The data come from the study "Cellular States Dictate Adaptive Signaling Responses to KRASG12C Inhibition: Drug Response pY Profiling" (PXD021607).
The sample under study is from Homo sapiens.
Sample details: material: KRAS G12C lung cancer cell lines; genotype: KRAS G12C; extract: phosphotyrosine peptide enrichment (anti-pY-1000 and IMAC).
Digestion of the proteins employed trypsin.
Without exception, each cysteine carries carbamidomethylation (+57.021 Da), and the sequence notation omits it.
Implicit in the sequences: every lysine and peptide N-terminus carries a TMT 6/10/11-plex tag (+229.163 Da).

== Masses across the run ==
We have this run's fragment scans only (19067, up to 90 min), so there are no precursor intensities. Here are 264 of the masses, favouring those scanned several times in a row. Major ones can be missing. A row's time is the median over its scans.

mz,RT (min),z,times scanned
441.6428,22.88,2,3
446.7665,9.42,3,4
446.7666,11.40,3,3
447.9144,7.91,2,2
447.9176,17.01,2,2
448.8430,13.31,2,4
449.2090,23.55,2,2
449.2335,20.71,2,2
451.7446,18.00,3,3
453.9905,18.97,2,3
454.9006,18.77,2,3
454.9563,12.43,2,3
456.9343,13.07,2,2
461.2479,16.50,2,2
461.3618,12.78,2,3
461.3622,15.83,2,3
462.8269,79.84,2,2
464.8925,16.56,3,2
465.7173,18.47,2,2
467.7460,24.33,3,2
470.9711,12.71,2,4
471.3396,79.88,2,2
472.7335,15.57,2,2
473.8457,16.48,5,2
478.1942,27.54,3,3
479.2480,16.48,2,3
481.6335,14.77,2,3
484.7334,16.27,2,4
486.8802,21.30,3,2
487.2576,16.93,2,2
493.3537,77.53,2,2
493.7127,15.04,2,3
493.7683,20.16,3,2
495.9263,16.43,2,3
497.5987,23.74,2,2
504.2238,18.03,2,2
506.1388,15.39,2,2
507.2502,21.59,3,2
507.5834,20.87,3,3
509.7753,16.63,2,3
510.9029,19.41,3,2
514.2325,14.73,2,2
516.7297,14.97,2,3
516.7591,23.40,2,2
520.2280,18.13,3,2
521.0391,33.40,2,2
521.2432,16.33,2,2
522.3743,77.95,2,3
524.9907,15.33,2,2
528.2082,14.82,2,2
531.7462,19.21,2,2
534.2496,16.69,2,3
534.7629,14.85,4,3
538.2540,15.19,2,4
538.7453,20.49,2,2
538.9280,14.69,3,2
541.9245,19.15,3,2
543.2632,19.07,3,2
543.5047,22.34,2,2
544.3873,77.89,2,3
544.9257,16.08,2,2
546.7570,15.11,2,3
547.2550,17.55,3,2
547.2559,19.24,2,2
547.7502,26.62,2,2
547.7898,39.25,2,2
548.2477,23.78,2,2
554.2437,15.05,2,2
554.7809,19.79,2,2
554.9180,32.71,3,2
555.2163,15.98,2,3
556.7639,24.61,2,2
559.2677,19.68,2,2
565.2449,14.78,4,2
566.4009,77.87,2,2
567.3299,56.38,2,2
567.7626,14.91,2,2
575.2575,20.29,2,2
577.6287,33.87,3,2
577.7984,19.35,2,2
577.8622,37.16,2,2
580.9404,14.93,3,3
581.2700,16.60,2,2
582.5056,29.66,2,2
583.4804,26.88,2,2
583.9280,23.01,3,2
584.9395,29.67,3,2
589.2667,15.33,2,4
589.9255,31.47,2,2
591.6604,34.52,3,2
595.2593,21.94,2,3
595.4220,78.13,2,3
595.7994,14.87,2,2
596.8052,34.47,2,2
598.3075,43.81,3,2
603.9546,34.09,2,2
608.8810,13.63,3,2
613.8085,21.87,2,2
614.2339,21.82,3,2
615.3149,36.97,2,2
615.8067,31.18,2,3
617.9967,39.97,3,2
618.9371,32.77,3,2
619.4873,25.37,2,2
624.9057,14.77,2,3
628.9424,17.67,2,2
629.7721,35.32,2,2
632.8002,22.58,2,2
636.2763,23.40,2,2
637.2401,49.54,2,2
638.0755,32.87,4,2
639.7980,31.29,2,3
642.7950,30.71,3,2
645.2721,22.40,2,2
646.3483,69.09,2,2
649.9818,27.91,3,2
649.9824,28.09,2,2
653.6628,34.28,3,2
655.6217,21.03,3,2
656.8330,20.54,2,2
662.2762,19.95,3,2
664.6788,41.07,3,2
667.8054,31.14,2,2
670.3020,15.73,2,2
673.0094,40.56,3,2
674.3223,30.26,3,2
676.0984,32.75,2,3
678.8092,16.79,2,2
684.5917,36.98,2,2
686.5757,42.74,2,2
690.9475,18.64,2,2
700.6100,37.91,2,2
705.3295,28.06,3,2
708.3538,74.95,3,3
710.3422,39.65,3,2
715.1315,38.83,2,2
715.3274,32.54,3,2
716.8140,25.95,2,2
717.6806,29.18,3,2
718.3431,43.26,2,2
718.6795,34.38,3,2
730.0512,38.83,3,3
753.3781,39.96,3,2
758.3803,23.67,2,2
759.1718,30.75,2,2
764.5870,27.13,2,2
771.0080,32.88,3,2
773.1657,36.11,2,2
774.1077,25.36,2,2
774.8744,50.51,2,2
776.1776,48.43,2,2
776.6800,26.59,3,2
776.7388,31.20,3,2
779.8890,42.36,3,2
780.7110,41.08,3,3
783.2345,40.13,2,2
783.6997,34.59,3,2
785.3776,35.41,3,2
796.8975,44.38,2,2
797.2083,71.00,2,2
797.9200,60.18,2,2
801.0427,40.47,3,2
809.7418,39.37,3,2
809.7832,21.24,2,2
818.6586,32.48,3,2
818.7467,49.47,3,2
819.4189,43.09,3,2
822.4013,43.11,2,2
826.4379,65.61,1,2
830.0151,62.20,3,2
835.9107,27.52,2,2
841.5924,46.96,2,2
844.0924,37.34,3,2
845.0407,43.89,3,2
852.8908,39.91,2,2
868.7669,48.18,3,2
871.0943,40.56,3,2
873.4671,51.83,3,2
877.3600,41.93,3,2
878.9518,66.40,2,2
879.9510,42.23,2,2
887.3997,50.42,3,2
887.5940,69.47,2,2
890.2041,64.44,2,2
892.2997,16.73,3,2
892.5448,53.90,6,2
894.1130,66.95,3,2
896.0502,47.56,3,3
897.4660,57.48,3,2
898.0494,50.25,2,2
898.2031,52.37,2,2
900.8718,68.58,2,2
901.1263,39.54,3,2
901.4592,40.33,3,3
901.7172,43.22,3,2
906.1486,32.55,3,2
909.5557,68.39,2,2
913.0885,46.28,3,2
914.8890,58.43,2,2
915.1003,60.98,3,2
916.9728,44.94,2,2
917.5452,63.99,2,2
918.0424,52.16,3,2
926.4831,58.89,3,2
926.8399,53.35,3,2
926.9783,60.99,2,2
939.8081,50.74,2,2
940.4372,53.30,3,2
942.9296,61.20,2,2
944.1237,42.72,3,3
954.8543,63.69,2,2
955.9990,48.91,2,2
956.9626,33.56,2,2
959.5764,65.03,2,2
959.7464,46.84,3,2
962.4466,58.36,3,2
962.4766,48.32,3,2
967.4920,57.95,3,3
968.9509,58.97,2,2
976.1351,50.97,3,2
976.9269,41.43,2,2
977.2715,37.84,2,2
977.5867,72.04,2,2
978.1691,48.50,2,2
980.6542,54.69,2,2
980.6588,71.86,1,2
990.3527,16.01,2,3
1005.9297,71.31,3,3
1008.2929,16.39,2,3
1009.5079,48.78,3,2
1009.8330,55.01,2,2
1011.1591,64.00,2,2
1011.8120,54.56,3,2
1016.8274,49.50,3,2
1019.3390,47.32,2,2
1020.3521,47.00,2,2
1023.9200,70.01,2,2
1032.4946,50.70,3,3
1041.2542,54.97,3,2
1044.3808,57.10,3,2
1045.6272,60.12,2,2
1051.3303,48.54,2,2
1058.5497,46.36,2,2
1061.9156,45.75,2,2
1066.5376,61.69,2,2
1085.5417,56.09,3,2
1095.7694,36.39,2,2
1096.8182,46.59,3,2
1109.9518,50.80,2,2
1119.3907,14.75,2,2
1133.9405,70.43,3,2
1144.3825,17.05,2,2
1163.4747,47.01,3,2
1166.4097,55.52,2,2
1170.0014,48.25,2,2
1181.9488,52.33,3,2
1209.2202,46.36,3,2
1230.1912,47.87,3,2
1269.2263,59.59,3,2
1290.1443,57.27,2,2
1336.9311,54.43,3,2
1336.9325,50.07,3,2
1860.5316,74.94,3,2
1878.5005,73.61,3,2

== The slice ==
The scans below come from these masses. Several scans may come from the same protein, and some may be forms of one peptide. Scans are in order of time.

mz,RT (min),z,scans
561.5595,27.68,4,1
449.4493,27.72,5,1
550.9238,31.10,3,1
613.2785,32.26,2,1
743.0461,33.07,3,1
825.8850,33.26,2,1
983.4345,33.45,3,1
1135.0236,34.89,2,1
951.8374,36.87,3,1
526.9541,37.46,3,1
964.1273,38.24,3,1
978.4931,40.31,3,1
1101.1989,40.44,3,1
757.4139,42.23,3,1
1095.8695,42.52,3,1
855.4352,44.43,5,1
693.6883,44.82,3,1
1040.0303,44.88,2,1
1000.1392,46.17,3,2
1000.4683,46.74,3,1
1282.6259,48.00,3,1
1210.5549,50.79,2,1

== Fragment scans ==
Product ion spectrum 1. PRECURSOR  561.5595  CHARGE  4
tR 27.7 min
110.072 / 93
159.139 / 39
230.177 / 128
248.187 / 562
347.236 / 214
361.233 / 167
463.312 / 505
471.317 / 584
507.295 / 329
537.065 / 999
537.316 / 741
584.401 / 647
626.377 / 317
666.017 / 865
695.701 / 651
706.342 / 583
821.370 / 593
Top candidate: LQLHESQKDY[Phospho]SK
Probability: 95%
Peak identities: 110.072: imm(H), 361.233: b4 2+, 463.312: y2, 471.317: b2, 537.065: precursor-H3PO4 4+, 537.316: precursor-H3PO4 4+ 13C, 584.401: b3, 706.342: y3, 821.370: y4

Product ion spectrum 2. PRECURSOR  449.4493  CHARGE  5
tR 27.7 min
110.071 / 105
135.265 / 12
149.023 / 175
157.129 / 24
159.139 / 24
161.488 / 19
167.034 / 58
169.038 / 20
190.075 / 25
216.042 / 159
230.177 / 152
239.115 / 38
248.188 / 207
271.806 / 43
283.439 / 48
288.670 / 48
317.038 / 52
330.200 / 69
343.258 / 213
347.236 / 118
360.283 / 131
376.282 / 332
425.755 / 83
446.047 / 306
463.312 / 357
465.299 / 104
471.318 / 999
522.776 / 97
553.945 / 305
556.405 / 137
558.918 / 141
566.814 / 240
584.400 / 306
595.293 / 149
The same neutral mass as scan 1, in a different charge state and at about the same time. The peaks in common include that scan's b2, b3 and y2.
Top candidate: LQLHESQKDY[Phospho]SK
Probability: 75%
Next best: LQLHES[Phospho]QKDYSK (20%)
Peak identities for the first candidate: 110.071: imm(H), 216.042: imm(Y(ph)), 343.258: b1, 376.282: y1, 425.755: b5 2+, 446.047: precursor-NH3 5+, 463.312: y2, 471.318: b2, 553.945: y9 3+, 556.405: a3, 584.400: b3

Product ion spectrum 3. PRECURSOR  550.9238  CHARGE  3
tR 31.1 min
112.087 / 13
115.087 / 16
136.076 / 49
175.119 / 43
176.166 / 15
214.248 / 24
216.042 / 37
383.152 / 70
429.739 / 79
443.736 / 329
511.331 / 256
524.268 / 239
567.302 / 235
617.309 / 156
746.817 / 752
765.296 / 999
Top candidate: SYSYRPYSY[Phospho]R
Probability: 75%
Next best: SYSYRPY[Phospho]SYR (15%)
Peak identities for the first candidate: 112.087: imm(R-NH3), 136.076: imm(Y), 175.119: y1, 216.042: imm(Y(ph)), 383.152: y5 2+, 443.736: b5 2+, 567.302: b3, 617.309: b8 2+, 765.296: y5

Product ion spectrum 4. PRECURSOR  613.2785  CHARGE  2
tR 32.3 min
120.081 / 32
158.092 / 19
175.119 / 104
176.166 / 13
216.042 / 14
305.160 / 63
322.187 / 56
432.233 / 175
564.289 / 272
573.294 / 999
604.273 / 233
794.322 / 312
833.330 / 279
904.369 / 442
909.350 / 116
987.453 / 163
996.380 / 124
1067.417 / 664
Top candidate: SDSY[Phospho]AAFR
Probability: 99%
Peak identities: 120.081: imm(F), 158.092: y1-NH3, 175.119: y1, 216.042: imm(Y(ph)), 305.160: y2-NH3, 322.187: y2, 432.233: b2, 564.289: precursor-H3PO4 2+, 604.273: precursor-H2O 2+, 794.322: y6, 833.330: b5, 904.369: b6, 909.350: y7

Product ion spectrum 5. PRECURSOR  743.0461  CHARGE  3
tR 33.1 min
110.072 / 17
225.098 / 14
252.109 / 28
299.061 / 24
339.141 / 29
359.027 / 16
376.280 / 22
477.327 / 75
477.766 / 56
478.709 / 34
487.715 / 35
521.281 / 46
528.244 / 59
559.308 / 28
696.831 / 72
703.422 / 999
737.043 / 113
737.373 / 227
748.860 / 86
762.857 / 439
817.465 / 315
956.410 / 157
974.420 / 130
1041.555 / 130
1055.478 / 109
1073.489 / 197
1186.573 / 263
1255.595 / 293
Top candidate: ASGNY[Phospho]ATVISHNPETK
Probability: 99%
Peak identities: 110.072: imm(H), 225.098: internal-SH, 252.109: internal-HN, 339.141: internal-SHN, 376.280: y1, 477.327: y2, 477.766: y6 2+, 521.281: y7 2+, 559.308: b4, 696.831: b11-H2O 2+, 703.422: y4, 737.043: precursor-H2O 3+, 737.373: precursor-NH3 3+, 762.857: b12 2+, 817.465: y5, 956.410: b7-H2O, 974.420: b7, 1041.555: y7, 1055.478: b8-H2O, 1073.489: b8, 1186.573: b9, 1255.595: b10-H2O

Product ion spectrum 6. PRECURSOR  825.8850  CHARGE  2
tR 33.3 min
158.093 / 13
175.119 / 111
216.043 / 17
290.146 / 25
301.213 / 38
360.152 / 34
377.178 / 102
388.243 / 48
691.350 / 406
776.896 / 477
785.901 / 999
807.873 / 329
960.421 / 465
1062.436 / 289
Top candidate: ASTSDY[Phospho]QVISDR
Probability: 99%
Peak identities: 158.093: y1-NH3, 175.119: y1, 216.043: imm(Y(ph)), 290.146: y2, 360.152: y3-NH3, 377.178: y3, 388.243: b2, 691.350: b5, 776.896: precursor-H3PO4 2+, 960.421: y7, 1062.436: b7

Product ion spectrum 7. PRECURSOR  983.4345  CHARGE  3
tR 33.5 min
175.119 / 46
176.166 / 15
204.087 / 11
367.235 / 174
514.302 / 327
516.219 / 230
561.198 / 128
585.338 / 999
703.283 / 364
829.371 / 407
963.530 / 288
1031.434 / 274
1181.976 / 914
Top candidate: HFAPPTTPCSTDVCDSDY[Phospho]APSRR with an M+2 precursor
Probability: 85%
Next best: something else (15%)
Peak identities: 175.119: y1, 367.235: b1, 514.302: b2, 516.219: y8 2+, 561.198: internal-PCSTD, 585.338: b3, 703.283: y11 2+, 829.371: y6, 963.530: b7-H2O, 1031.434: y8

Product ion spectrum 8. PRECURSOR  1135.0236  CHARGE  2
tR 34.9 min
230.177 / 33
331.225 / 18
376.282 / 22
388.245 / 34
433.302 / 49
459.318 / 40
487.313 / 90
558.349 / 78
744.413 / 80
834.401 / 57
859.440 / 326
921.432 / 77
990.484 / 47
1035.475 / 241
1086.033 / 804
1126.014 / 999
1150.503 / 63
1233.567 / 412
Top candidate: TGVAGEDMQDNSGTY[Phospho]GK with an M+1 precursor
Probability: 99%
Peak identities: 331.225: b1, 376.282: y1, 388.245: b2, 433.302: y2, 459.318: a3, 487.313: b3, 558.349: b4, 744.413: b6, 834.401: y5, 859.440: b7, 921.432: y6, 990.484: b8, 1035.475: y7, 1126.014: precursor-NH3 2+, 1150.503: y8, 1233.567: b10

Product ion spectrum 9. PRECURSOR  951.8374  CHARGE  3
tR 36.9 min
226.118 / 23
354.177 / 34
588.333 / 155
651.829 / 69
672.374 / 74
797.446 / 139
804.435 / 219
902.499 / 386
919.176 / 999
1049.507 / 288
Top candidate: RSDSASSEPVGIY[Phospho]QGFEKK with an M+1 precursor
Probability: 60%
Next best: something else (40%)
Peak identities: 588.333: b3, 651.829: b11 2+, 804.435: y9 2+, 902.499: y11 2+, 1049.507: b8

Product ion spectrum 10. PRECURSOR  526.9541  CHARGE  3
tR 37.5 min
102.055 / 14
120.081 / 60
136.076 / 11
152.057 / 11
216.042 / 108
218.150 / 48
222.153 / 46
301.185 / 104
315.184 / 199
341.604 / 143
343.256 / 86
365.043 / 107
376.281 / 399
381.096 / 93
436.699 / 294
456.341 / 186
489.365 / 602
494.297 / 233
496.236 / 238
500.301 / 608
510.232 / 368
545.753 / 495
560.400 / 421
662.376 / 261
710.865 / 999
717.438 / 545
Top candidate: GRGEY[Phospho]FAIK
Probability: 99%
Peak identities: 102.055: imm(E), 120.081: imm(F), 136.076: imm(Y), 216.042: imm(Y(ph)), 222.153: b2 2+, 315.184: b4 2+, 376.281: y1, 436.699: b5 2+, 489.365: y2, 494.297: precursor-H3PO4 3+, 510.232: b6 2+, 545.753: b7 2+, 560.400: y3

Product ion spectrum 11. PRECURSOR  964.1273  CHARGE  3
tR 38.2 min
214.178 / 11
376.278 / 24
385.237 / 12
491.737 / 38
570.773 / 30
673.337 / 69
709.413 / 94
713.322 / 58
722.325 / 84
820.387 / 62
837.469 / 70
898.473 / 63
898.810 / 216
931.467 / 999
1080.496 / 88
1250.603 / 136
Top candidate: ASRRS[Phospho]DSASSEPVGIY[Phospho]QGFEK with an M+1 precursor
Probability: 45%
Next best: AS[Phospho]RRSDSASSEPVGIY[Phospho]QGFEK with an M+1 precursor (40%)
Peak identities for the first candidate: 376.278: y1, 385.237: b5-H3PO4 2+, 491.737: b6 2+, 570.773: b8 2+, 673.337: b11-H3PO4 2+, 709.413: y4, 713.322: b11-H2O 2+, 722.325: b11 2+, 820.387: b13 2+, 837.469: y5, 1080.496: y6, 1250.603: y8

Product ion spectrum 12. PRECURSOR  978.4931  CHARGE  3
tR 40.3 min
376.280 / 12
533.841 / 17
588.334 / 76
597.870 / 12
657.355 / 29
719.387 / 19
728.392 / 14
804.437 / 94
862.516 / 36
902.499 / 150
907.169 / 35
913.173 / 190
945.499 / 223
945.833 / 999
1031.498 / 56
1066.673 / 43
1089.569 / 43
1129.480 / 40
Top candidate: RSDS[Phospho]ASSEPVGIY[Phospho]QGFEKK with an M+1 precursor
Probability: 70%
Next best: RSDSAS[Phospho]SEPVGIY[Phospho]QGFEKK with an M+1 precursor (15%); RSDSASS[Phospho]EPVGIY[Phospho]QGFEKK with an M+1 precursor (5%)
Peak identities for the first candidate: 376.280: y1, 533.841: y5 2+, 588.334: b3, 597.870: y6 2+, 657.355: b4-H3PO4, 719.387: y7 2+, 728.392: b5-H3PO4, 804.437: y9 2+, 902.499: y11 2+, 945.499: precursor-H3PO4 3+, 945.833: precursor-H3PO4 3+ 13C, 1031.498: b8-H3PO4, 1066.673: y5, 1089.569: y15 2+, 1129.480: b8

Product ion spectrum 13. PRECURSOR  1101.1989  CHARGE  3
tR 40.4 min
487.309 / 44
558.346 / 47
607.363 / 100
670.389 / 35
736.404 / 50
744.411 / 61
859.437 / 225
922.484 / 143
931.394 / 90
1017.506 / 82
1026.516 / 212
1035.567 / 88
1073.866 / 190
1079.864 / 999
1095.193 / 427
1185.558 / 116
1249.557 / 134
Top candidate: TGVAGEDM[Oxidation]QDNSGTY[Phospho]GKIWEGSSK with an M+1 precursor
Probability: 65%
Next best: TGVAGEDM[Oxidation]QDNS[Phospho]GTYGKIWEGSSK with an M+1 precursor (15%); TGVAGEDM[Oxidation]QDNSGT[Phospho]YGKIWEGSSK with an M+1 precursor (10%)
Peak identities for the first candidate: 487.309: b3, 558.346: b4, 607.363: y4, 736.404: y5, 744.411: b6, 859.437: b7, 922.484: y6, 1017.506: y14-H2O 2+, 1026.516: y14 2+, 1035.567: y7, 1095.193: precursor-NH3 3+, 1185.558: b10-CH4SO, 1249.557: b10

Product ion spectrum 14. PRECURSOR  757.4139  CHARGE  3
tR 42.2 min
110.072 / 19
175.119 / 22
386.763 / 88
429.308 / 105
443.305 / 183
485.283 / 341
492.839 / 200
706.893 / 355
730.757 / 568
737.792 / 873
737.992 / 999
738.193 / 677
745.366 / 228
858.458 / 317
Top candidate: KGQLVY[Phospho]GQLMEPVNR
Probability: 99%
Peak identities: 175.119: y1, 386.763: b3 2+, 443.305: b4 2+, 485.283: y4, 492.839: b5 2+, 706.893: b8 2+, 745.366: y6, 858.458: y7

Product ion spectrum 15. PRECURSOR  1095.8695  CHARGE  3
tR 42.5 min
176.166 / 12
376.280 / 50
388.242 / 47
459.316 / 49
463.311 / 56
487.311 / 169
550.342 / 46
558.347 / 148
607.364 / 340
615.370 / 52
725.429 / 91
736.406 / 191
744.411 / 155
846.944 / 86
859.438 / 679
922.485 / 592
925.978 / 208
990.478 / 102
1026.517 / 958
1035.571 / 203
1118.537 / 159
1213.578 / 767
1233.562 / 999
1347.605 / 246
Top candidate: TGVAGEDMQDNSGTY[Phospho]GKIWEGSSK with an M+1 precursor
Probability: 85%
Next best: TGVAGEDMQDNSGT[Phospho]YGKIWEGSSK with an M+1 precursor (10%)
Peak identities for the first candidate: 376.280: y1, 388.242: b2, 459.316: a3, 463.311: y2, 487.311: b3, 550.342: y3, 558.347: b4, 607.364: y4, 615.370: b5, 725.429: y9 2+, 736.406: y5, 744.411: b6, 846.944: y10 2+, 859.438: b7, 922.485: y6, 925.978: y12 2+, 990.478: b8, 1026.517: y14 2+, 1035.571: y7, 1118.537: b9, 1213.578: y17 2+, 1233.562: b10, 1347.605: b11

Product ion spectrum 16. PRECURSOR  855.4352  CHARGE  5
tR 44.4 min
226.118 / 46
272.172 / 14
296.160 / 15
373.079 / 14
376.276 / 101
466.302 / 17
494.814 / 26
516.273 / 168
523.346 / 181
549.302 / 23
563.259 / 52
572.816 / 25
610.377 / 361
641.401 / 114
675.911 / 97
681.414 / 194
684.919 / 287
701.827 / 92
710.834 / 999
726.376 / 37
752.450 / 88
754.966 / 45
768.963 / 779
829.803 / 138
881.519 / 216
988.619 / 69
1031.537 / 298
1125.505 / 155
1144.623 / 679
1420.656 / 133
Top candidate: AKTQTPPVSPAPQPTEERLPSS[Phospho]PVY[Phospho]EDAASFK
Probability: 55%
Next best: AKTQTPPVSPAPQPTEERLPS[Phospho]SPVY[Phospho]EDAASFK (15%); AKTQTPPVSPAPQPT[Phospho]EERLPSSPVY[Phospho]EDAASFK (10%); AKTQTPPVSPAPQPTEERLPS[Phospho]S[Phospho]PVYEDAASFK (5%); something else (15%)
Peak identities for the first candidate: 226.118: internal-PQ, 296.160: internal-TPP, 373.079: internal-Y[Phospho]E, 376.276: y1, 494.814: b5 2+, 523.346: y2, 549.302: internal-PPVSPA, 610.377: y3, 641.401: b8 2+, 675.911: b9-H2O 2+, 681.414: y4, 684.919: b9 2+, 726.376: internal-PTEERL, 752.450: y5, 768.963: b11 2+, 829.803: b19 3+, 881.519: b13 2+, 988.619: b5

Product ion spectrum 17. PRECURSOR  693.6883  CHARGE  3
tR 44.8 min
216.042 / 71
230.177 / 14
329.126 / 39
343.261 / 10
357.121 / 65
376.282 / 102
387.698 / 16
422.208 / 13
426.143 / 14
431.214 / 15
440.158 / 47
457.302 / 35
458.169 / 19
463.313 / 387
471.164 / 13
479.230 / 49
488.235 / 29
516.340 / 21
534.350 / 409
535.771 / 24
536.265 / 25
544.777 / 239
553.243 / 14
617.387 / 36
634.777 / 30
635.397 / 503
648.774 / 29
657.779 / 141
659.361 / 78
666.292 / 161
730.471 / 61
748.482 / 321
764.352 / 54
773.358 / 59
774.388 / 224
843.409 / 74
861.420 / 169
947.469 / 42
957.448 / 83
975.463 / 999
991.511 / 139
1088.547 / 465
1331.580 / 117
Top candidate: INSDDSNLY[Phospho]LTASK
Probability: 99%
Peak identities: 216.042: imm(Y(ph)), 329.126: internal-LY[Phospho]-CO, 343.261: b1, 357.121: internal-LY[Phospho], 376.282: y1, 440.158: internal-Y[Phospho]LT-H2O, 457.302: b2, 458.169: internal-Y[Phospho]LT, 463.313: y2, 471.164: internal-NLY[Phospho], 516.340: a3, 534.350: y3, 617.387: y4-H2O, 635.397: y4, 659.361: b4, 730.471: y5-H2O, 748.482: y5, 774.388: b5, 843.409: b6-H2O, 861.420: b6, 947.469: a7, 957.448: b7-H2O, 975.463: b7, 991.511: y6, 1088.547: b8, 1331.580: b9

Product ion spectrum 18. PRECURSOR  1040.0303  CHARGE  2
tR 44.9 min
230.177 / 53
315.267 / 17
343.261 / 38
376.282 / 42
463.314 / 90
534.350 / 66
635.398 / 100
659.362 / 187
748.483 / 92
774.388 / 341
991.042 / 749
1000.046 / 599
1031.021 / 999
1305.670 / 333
The same neutral mass as scan 17, in a different charge state and at about the same time. Recurring here: that scan's b1, b4, b5, y1, y2, y3, y4 and y5.
Top candidate: INSDDSNLY[Phospho]LTASK
Probability: 90%
Next best: INSDDS[Phospho]NLYLTASK (5%)
Peak identities for the first candidate: 315.267: a1, 343.261: b1, 376.282: y1, 463.314: y2, 534.350: y3, 635.398: y4, 659.362: b4, 748.483: y5, 774.388: b5, 991.042: precursor-H3PO4 2+, 1031.021: precursor-H2O 2+, 1305.670: y9

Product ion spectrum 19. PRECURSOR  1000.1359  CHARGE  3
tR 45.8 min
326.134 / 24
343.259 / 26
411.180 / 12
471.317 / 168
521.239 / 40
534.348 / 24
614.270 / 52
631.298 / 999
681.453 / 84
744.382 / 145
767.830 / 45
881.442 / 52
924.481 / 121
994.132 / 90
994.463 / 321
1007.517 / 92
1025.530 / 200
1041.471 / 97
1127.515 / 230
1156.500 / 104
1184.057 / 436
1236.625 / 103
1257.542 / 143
Top candidate: LQPIY[Phospho]TPNGGINYTDCHIPNNMR with an M+1 precursor
Probability: 70%
Next best: LQPIY[Phospho]TPN[Deamidated]GGINYTDCHIPNNMR (20%); LQPIY[Phospho]TPNGGIN[Deamidated]YTDCHIPNNMR (5%)
Peak identities for the first candidate: 411.180: internal-CHI, 471.317: b2, 521.239: y8 2+, 614.270: y5-NH3, 631.298: y5, 681.453: b4, 744.382: y6, 767.830: y12 2+, 881.442: y7, 924.481: b5, 994.132: precursor-NH3 3+, 994.463: precursor-NH3 3+ 13C, 1007.517: b6-H2O, 1025.530: b6, 1041.471: y8, 1127.515: b17 2+, 1156.500: y9, 1184.057: b18 2+, 1236.625: b8, 1257.542: y10

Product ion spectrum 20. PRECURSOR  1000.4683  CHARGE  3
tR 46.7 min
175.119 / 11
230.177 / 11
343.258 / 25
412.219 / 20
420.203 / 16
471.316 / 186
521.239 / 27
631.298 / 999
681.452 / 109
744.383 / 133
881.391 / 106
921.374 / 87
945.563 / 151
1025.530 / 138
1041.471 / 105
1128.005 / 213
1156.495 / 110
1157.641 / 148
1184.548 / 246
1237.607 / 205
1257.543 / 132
Top candidate: LQPIYTPN[Deamidated]GGINY[Phospho]TDCHIPNNMR with an M+1 precursor
Probability: 90%
Peak identities: 175.119: y1, 343.258: b1, 420.203: y3, 471.316: b2, 521.239: y8 2+, 631.298: y5, 681.452: b4, 744.383: y6, 921.374: y15 2+, 945.563: b6, 1041.471: y8, 1128.005: b17 2+, 1156.495: y9, 1157.641: b8, 1184.548: b18 2+, 1257.543: y10

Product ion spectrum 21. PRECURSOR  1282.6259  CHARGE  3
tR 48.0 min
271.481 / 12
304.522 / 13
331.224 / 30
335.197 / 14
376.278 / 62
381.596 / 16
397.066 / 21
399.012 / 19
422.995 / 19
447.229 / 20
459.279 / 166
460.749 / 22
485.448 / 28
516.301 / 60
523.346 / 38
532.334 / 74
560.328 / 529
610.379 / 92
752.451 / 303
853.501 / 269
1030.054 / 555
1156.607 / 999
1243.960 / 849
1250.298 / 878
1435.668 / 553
Top candidate: TQTPPVSPAPQPTEERLPSS[Phospho]PVY[Phospho]EDAASFK with an M+1 precursor
Probability: 75%
Next best: TQTPPVS[Phospho]PAPQPTEERLPSSPVY[Phospho]EDAASFK with an M+1 precursor (10%); something else (15%)
Peak identities for the first candidate: 331.224: b1, 376.278: y1, 459.279: b2, 523.346: y2, 532.334: a3, 560.328: b3, 610.379: y3, 752.451: y5, 853.501: b6, 1030.054: b17 2+, 1156.607: b20-H3PO4 2+, 1435.668: y10

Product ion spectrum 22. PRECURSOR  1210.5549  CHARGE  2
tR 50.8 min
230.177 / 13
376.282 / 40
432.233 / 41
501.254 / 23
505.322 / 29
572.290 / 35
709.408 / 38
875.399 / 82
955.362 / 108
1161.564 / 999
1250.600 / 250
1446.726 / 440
Top candidate: SDS[Phospho]ASSEPVGIY[Phospho]QGFEK with an M+1 precursor
Probability: 75%
Next best: SDSAS[Phospho]SEPVGIY[Phospho]QGFEK with an M+1 precursor (15%)
Peak identities for the first candidate: 376.282: y1, 432.233: b2, 501.254: b3-H3PO4, 505.322: y2, 572.290: b4-H3PO4, 709.408: y4, 875.399: b7-H3PO4, 955.362: b7-H2O, 1250.600: y8, 1446.726: y10

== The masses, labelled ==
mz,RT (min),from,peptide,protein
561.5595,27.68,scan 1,LQLHESQKDY[Phospho]SK,a variant or close relative of CTTN
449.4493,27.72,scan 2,LQLHESQKDY[Phospho]SK (site uncertain),a variant or close relative of CTTN
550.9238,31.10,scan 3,SYSYRPYSY[Phospho]R (site uncertain),LRP6
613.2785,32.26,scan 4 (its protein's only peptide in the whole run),SDSY[Phospho]AAFR,SHROOM3 (rests on one peptide)
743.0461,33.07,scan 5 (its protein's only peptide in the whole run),ASGNY[Phospho]ATVISHNPETK,RPL8 (rests on one peptide)
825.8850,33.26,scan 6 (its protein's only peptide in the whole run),ASTSDY[Phospho]QVISDR,NUP35 (rests on one peptide)
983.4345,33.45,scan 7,HFAPPTTPCSTDVCDSDY[Phospho]APSRR with an M+2 precursor,LRP6
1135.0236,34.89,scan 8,TGVAGEDMQDNSGTY[Phospho]GK with an M+1 precursor,PRKCD
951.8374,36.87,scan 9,RSDSASSEPVGIY[Phospho]QGFEKK with an M+1 precursor (uncertain),"PRKCD, if the peptide is right"
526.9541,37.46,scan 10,GRGEY[Phospho]FAIK,PRKCD
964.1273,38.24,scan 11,ASRRS[Phospho]DSASSEPVGIY[Phospho]QGFEK with an M+1 precursor (site uncertain),PRKCD
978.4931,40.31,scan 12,RSDS[Phospho]ASSEPVGIY[Phospho]QGFEKK with an M+1 precursor (site uncertain),PRKCD
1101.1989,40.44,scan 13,TGVAGEDM[Oxidation]QDNSGTY[Phospho]GKIWEGSSK with an M+1 precursor (site uncertain),PRKCD
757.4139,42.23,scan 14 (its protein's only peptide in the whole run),KGQLVY[Phospho]GQLMEPVNR,FAM171B (rests on one peptide)
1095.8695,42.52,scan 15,TGVAGEDMQDNSGTY[Phospho]GKIWEGSSK with an M+1 precursor (site uncertain),PRKCD
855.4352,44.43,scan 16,AKTQTPPVSPAPQPTEERLPSS[Phospho]PVY[Phospho]EDAASFK (uncertain),"CTTN, if the peptide is right"
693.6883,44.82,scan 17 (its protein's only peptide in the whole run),INSDDSNLY[Phospho]LTASK,RAB34 (rests on one peptide)
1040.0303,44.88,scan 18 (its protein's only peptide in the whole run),INSDDSNLY[Phospho]LTASK (site uncertain),RAB34 (rests on one peptide)
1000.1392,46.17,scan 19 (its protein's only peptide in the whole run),LQPIY[Phospho]TPNGGINYTDCHIPNNMR with an M+1 precursor (uncertain),FLRT2 (rests on one peptide)
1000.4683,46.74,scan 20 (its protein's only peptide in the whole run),LQPIYTPN[Deamidated]GGINY[Phospho]TDCHIPNNMR with an M+1 precursor,FLRT2 (rests on one peptide)
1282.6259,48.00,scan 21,TQTPPVSPAPQPTEERLPSS[Phospho]PVY[Phospho]EDAASFK with an M+1 precursor (site uncertain),CTTN
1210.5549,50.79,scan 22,SDS[Phospho]ASSEPVGIY[Phospho]QGFEK with an M+1 precursor (site uncertain),PRKCD

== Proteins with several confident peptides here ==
- Scans 1, 2 and 21: 2 peptides of Src substrate cortactin (CTTN, Q14247) or of its close relatives. Scan 16 may belong here too.
- Scans 3 and 7: 2 peptides of Low-density lipoprotein receptor-related protein 6 (LRP6, O75581). These scans cover residues 1514-1546 of its 1613 residues.
- Scans 8, 10, 11, 12, 13, 15 and 22: 6 peptides of Protein kinase C delta type (PRKCD, Q05655). These scans cover residues 298-343 and 370-378 of its 676 residues. Scan 9 may belong here too.